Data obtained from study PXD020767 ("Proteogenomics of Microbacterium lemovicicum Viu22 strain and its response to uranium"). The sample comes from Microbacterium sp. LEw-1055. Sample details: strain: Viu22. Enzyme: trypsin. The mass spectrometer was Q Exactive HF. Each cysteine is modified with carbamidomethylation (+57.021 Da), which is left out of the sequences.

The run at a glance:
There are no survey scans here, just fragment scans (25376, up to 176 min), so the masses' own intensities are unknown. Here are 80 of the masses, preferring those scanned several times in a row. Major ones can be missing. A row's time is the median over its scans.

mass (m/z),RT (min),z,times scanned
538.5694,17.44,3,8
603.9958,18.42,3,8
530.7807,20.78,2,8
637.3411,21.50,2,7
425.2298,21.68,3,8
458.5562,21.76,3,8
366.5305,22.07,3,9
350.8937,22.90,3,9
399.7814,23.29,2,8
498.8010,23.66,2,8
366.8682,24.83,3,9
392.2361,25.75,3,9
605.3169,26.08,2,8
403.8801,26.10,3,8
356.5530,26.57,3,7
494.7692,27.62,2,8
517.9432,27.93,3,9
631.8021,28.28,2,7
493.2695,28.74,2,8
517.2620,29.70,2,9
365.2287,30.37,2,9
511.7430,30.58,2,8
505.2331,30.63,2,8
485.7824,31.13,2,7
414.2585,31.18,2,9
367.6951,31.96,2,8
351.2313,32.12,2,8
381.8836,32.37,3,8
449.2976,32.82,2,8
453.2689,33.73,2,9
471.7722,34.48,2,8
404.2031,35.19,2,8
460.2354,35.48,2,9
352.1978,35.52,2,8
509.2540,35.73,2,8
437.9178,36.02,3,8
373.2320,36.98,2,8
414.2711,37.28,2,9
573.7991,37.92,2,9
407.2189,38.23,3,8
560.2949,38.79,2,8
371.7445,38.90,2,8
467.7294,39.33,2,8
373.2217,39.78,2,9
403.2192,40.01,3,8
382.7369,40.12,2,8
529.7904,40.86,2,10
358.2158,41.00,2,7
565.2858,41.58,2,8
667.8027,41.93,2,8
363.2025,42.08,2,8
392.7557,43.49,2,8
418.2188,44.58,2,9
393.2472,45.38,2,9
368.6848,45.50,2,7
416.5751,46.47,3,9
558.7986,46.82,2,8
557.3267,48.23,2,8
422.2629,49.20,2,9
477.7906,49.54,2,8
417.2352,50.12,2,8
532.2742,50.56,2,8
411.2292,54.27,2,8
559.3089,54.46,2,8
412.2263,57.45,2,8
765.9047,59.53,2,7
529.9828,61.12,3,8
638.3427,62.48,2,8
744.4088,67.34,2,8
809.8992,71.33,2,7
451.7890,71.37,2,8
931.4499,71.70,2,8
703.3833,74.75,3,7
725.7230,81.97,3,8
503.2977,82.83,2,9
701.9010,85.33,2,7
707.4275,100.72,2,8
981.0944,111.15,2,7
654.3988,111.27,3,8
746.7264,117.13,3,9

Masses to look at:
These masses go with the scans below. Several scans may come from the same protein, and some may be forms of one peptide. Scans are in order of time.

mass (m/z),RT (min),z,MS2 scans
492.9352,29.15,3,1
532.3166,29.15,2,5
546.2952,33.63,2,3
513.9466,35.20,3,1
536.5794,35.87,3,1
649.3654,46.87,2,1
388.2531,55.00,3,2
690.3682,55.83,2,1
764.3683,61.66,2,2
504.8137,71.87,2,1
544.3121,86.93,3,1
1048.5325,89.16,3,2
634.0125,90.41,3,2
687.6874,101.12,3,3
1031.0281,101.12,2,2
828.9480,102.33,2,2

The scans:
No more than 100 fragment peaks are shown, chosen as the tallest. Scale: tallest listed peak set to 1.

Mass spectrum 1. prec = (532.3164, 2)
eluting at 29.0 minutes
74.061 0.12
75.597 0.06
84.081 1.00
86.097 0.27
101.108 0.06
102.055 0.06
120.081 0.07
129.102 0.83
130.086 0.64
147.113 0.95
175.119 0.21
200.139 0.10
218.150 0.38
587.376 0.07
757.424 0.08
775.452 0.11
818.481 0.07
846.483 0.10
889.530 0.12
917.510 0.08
Top candidate: RLFLGSTAAK (probable, 85%)
Source protein: Universal stress protein (NMQ05_14305, A0ACD4B3Q7, Microbacterium maritypicum)
Fragment ions:
imm(T) 74.061
imm(K-NH3) 84.081
imm(L/I) 86.097
imm(K) 101.108
imm(F) 120.081
y1-H2O 129.102
y1-NH3 130.086
y1 147.113
y2-H2O 200.139
y2 218.150
b5 587.376
b7-H2O 757.424
b7 775.452
b8 846.483
y9-H2O 889.530
b9 917.510

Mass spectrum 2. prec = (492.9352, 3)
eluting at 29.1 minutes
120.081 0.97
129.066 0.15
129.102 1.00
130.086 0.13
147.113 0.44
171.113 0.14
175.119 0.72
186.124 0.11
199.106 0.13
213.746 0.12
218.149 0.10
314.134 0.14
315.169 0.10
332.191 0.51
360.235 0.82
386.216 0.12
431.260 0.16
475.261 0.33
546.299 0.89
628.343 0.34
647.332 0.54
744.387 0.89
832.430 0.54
Top candidate: AGTRLEFGVADGKR (confident, 99%)
Source protein: Cold-shock protein (NS220_17430, A0A147ESF3, Microbacterium testaceum)
Fragment ions:
imm(F) 120.081
b2 129.066
internal VA 171.113
y1 175.119
internal GK 186.124
y3 360.235
b4 386.216
y4 475.261
y5 546.299
b6 628.343
b8 832.430
Likely also present: GALPTDVNAK, charge 2, m/z 493.27; its peaks: y1 147.113, y2 218.149, y3 332.191, y4 431.260, y6 647.332, y7 744.387

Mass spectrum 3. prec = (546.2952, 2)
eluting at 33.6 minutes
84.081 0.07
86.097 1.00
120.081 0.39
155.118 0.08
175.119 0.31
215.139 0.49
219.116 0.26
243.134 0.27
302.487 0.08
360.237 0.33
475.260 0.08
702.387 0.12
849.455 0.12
Compared with scan 2, the neutral mass is about 385.21 Da lighter. The peaks in common include that scan's y1, y3 and y4. Moved by the same mass: scan 2's b6 to 243.134 (b2 here).
Top candidate: LEFGVADGKR (confident, 99%)
Source protein: Cold-shock protein (NS220_17430, A0A147ESF3, Microbacterium testaceum)
Fragment ions:
imm(K-NH3) 84.081
imm(L/I) 86.097
imm(F) 120.081
y1 175.119
a2 215.139
b2 243.134
y3 360.237
y4 475.260
y7 702.387
y8 849.455

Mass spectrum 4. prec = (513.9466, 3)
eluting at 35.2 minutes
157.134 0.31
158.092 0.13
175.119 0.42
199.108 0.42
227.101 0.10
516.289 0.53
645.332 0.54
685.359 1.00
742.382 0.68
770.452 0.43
Top candidate: VRDTGVGLPEGQVGR (probable, 90%)
Source protein: histidine kinase (MTE01_03870, A0A4Y3QH12, Microbacterium testaceum)
Fragment ions:
y1-NH3 158.092
y1 175.119
internal PE-CO 199.108
internal PE 227.101
y5 516.289
y6 645.332
b7 685.359
y7 742.382

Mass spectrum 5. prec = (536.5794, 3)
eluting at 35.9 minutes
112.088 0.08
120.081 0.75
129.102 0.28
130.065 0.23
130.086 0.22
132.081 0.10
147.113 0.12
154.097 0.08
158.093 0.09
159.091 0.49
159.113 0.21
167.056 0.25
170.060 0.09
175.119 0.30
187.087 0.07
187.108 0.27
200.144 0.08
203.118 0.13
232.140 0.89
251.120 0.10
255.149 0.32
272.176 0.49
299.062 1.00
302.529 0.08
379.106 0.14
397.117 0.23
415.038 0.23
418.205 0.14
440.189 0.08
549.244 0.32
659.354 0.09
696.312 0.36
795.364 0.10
Top candidate: EGRDPNGSVFMADGR (probable, 90%)
Fragment ions:
imm(R-NH3) 112.088
imm(F) 120.081
y1-NH3 158.093
y1 175.119
y2 232.140
y4 418.205
b4-H2O 440.189
y5 549.244
y6 696.312

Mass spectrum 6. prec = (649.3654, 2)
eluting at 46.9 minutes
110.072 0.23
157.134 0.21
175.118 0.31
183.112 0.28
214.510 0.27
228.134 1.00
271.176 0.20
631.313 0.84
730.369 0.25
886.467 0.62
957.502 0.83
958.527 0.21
Top candidate: GAVIAGVVPGQSSR (probable, 90%)
Fragment ions:
y1 175.118
b3 228.134
y6 631.313
y9 886.467
y10 957.502

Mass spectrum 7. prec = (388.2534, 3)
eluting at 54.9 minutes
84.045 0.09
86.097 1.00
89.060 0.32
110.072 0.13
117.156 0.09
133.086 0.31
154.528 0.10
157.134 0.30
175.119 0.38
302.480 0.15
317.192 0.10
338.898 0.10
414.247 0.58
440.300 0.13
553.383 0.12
Top candidate: VALRLPVPAAR (confident, 99%)
Fragment ions:
imm(L/I) 86.097
y1 175.119
y3 317.192
y4 414.247
b4 440.300
b5 553.383

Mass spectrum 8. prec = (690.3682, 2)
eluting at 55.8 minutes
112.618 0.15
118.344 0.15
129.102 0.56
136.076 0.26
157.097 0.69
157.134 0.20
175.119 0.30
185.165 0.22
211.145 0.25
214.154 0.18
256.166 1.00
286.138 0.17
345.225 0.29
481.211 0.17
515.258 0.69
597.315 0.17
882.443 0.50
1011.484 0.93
Top candidate: GVVIEGVEHDLGR (confident, 99%)
Fragment ions:
a2 129.102
b2 157.097
y1 175.119
b3 256.166
internal EGV 286.138
y3 345.225
y5 597.315
y8 882.443
y9 1011.484

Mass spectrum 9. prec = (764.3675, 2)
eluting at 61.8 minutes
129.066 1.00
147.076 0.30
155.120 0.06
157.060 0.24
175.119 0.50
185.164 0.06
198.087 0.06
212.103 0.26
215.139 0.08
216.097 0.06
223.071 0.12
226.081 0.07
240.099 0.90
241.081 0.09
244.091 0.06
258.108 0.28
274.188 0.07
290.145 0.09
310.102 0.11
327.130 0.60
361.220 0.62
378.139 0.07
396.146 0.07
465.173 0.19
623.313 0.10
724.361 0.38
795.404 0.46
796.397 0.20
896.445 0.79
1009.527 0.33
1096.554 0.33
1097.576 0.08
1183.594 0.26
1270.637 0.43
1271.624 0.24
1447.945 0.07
Top candidate: EQSSSLTATFDSVR (confident, 99%)
Fragment ions:
y1 175.119
internal QS-H2O 198.087
internal LT 215.139
internal QS 216.097
b2-H2O 240.099
b2-NH3 241.081
b2 258.108
y2 274.188
b3-H2O 327.130
y3 361.220
y5 623.313
y6 724.361
y7 795.404
y8 896.445
y9 1009.527
y10 1096.554
y11 1183.594
y12 1270.637

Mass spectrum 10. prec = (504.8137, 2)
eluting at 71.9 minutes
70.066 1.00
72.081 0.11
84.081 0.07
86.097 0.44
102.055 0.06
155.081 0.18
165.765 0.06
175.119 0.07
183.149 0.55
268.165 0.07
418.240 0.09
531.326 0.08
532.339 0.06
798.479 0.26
Top candidate: PLPGLLSGVR (probable, 90%)
Fragment ions:
imm(P) 70.066
imm(V) 72.081
imm(L/I) 86.097
internal PG 155.081
y1 175.119
a2 183.149
internal LPG 268.165
y4 418.240
y5 531.326
y8 798.479

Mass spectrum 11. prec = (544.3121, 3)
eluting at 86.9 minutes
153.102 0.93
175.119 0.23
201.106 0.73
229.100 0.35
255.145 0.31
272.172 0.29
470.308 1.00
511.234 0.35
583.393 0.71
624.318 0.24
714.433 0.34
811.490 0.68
Top candidate: MLHELPVPMIVVPR (confident, 99%)
Source protein: Universal stress protein (NMQ05_14305, A0ACD4B3Q7, Microbacterium maritypicum)
Fragment ions:
y1 175.119
internal PM-CO 201.106
internal PM 229.100
y2-NH3 255.145
y2 272.172
y4 470.308
b4 511.234
y5 583.393
b5 624.318
y6 714.433
y7 811.490

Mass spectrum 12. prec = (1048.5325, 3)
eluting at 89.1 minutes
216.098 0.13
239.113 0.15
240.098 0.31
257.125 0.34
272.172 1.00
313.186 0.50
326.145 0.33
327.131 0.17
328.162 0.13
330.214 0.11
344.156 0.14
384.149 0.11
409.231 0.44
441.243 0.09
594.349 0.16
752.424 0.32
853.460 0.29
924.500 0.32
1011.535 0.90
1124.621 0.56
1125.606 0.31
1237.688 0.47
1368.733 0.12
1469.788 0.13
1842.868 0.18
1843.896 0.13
Top candidate: LAQQSQGAVAAYLDEETMLLSATSAGKHPR (probable, 90%)
Fragment ions:
internal QS 216.098
internal QQ 257.125
y2 272.172
b3 313.186
internal QQS-H2O 326.145
internal AQQ 328.162
internal QQS 344.156
y3 409.231
b4 441.243
y5 594.349
y7 752.424
y8 853.460
y9 924.500
y10 1011.535
y11 1124.621
y12 1237.688
y13 1368.733
y14 1469.788
y17 1842.868

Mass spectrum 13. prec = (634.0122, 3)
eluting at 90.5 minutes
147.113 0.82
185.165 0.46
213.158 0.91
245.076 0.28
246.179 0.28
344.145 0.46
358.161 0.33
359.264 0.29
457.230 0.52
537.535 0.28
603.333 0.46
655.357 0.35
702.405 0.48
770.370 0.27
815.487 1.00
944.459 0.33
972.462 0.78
Top candidate: SRKPADDMAIIVEDLVK (confident, 99%)
Source protein: Cold-shock protein (NS220_17430, A0A147ESF3, Microbacterium testaceum)
Fragment ions:
y1 147.113
internal IV-CO 185.165
internal IV 213.158
internal ED 245.076
y2 246.179
internal VED 344.145
internal EDL 358.161
y3 359.264
internal IVED 457.230
y5 603.333
b6 655.357
y6 702.405
b7 770.370
y7 815.487
a9 944.459
b9 972.462

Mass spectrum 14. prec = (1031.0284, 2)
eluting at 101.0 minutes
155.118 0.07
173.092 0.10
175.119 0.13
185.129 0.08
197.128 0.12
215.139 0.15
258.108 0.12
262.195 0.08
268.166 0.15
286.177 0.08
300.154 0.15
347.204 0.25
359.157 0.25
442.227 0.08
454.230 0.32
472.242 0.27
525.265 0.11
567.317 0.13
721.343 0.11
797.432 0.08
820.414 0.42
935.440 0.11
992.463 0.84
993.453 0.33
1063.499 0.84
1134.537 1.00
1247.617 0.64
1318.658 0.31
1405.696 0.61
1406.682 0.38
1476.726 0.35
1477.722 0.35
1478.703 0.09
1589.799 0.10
Top candidate: LTAADLASALAAGDVSSAEATR (confident, 99%)
Fragment ions:
internal TA 173.092
y1 175.119
internal LA 185.129
b2-H2O 197.128
b2 215.139
internal AAD 258.108
b3-H2O 268.166
b3 286.177
internal ADL 300.154
y3 347.204
internal TAAD 359.157
b5-H2O 454.230
b5 472.242
b6-H2O 567.317
y7 721.343
y8 820.414
y9 935.440
y10 992.463
y11 1063.499
y12 1134.537
y13 1247.617
y14 1318.658
y15 1405.696
y16 1476.726
y16 isotope 1477.722
y17 1589.799

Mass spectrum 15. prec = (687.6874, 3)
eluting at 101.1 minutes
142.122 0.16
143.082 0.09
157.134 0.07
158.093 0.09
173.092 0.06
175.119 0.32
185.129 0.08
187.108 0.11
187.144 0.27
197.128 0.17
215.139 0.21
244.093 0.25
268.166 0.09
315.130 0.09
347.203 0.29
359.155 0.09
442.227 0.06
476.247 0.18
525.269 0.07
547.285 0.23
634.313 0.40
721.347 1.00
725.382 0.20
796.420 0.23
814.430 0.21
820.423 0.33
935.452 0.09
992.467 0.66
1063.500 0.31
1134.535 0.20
Same neutral mass as scan 14, in a different charge state and at about the same time. Recurring here: that scan's y1, y3, y7, y8, y9, y10, y11 and y12.
Top candidate: LTAADLASALAAGDVSSAEATR (confident, 99%)
Fragment ions:
internal AA 143.082
internal LA-CO 157.134
y1-NH3 158.093
internal TA 173.092
y1 175.119
internal LA 185.129
internal VS 187.108
a2 187.144
b2-H2O 197.128
b2 215.139
internal AGD 244.093
b3-H2O 268.166
internal AAGD 315.130
y3 347.203
internal TAAD 359.155
y4 476.247
y5 547.285
y6 634.313
y7 721.347
b8-H2O 725.382
b9-H2O 796.420
b9 814.430
y8 820.423
y9 935.452
y10 992.467
y11 1063.500
y12 1134.535

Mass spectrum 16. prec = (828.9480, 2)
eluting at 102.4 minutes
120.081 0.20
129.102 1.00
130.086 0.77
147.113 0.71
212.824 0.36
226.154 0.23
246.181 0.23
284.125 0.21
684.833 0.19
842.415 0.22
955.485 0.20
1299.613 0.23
Top candidate: KPADDMAIIVEDLVK (probable, 90%)
Source protein: Cold-shock protein (NS220_17430, A0A147ESF3, Microbacterium testaceum)
Fragment ions:
y1-H2O 129.102
y1-NH3 130.086
y1 147.113
b2 226.154
y2 246.181
internal PAD 284.125
b8 842.415
b9 955.485

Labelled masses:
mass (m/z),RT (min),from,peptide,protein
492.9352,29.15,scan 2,AGTRLEFGVADGKR,Cold-shock protein (A0A147ESF3)
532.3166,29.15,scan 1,RLFLGSTAAK,Universal stress protein (A0ACD4B3Q7)
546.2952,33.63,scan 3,LEFGVADGKR,Cold-shock protein (A0A147ESF3)
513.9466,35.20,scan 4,VRDTGVGLPEGQVGR,histidine kinase (A0A4Y3QH12)
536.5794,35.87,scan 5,EGRDPNGSVFMADGR,-
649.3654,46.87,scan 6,GAVIAGVVPGQSSR,-
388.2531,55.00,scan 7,VALRLPVPAAR,-
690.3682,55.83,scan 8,GVVIEGVEHDLGR,-
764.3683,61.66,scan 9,EQSSSLTATFDSVR,-
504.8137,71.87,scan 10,PLPGLLSGVR,-
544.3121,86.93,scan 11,MLHELPVPMIVVPR,Universal stress protein (A0ACD4B3Q7)
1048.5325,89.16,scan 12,LAQQSQGAVAAYLDEETMLLSATSAGKHPR,-
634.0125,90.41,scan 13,SRKPADDMAIIVEDLVK,Cold-shock protein (A0A147ESF3)
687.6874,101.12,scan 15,LTAADLASALAAGDVSSAEATR,-
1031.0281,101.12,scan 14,LTAADLASALAAGDVSSAEATR,-
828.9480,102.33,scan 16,KPADDMAIIVEDLVK,Cold-shock protein (A0A147ESF3)

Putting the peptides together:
- Scans 1 and 11: 2 peptides of Universal stress protein (NMQ05_14305, A0ACD4B3Q7, Microbacterium maritypicum). These scans cover residues 263-286 of its 294 residues.
- Scans 2, 3, 13 and 16: 4 peptides of Cold-shock protein (NS220_17430, A0A147ESF3, Microbacterium testaceum). These scans cover residues 42-55 and 75-91 of its 127 residues.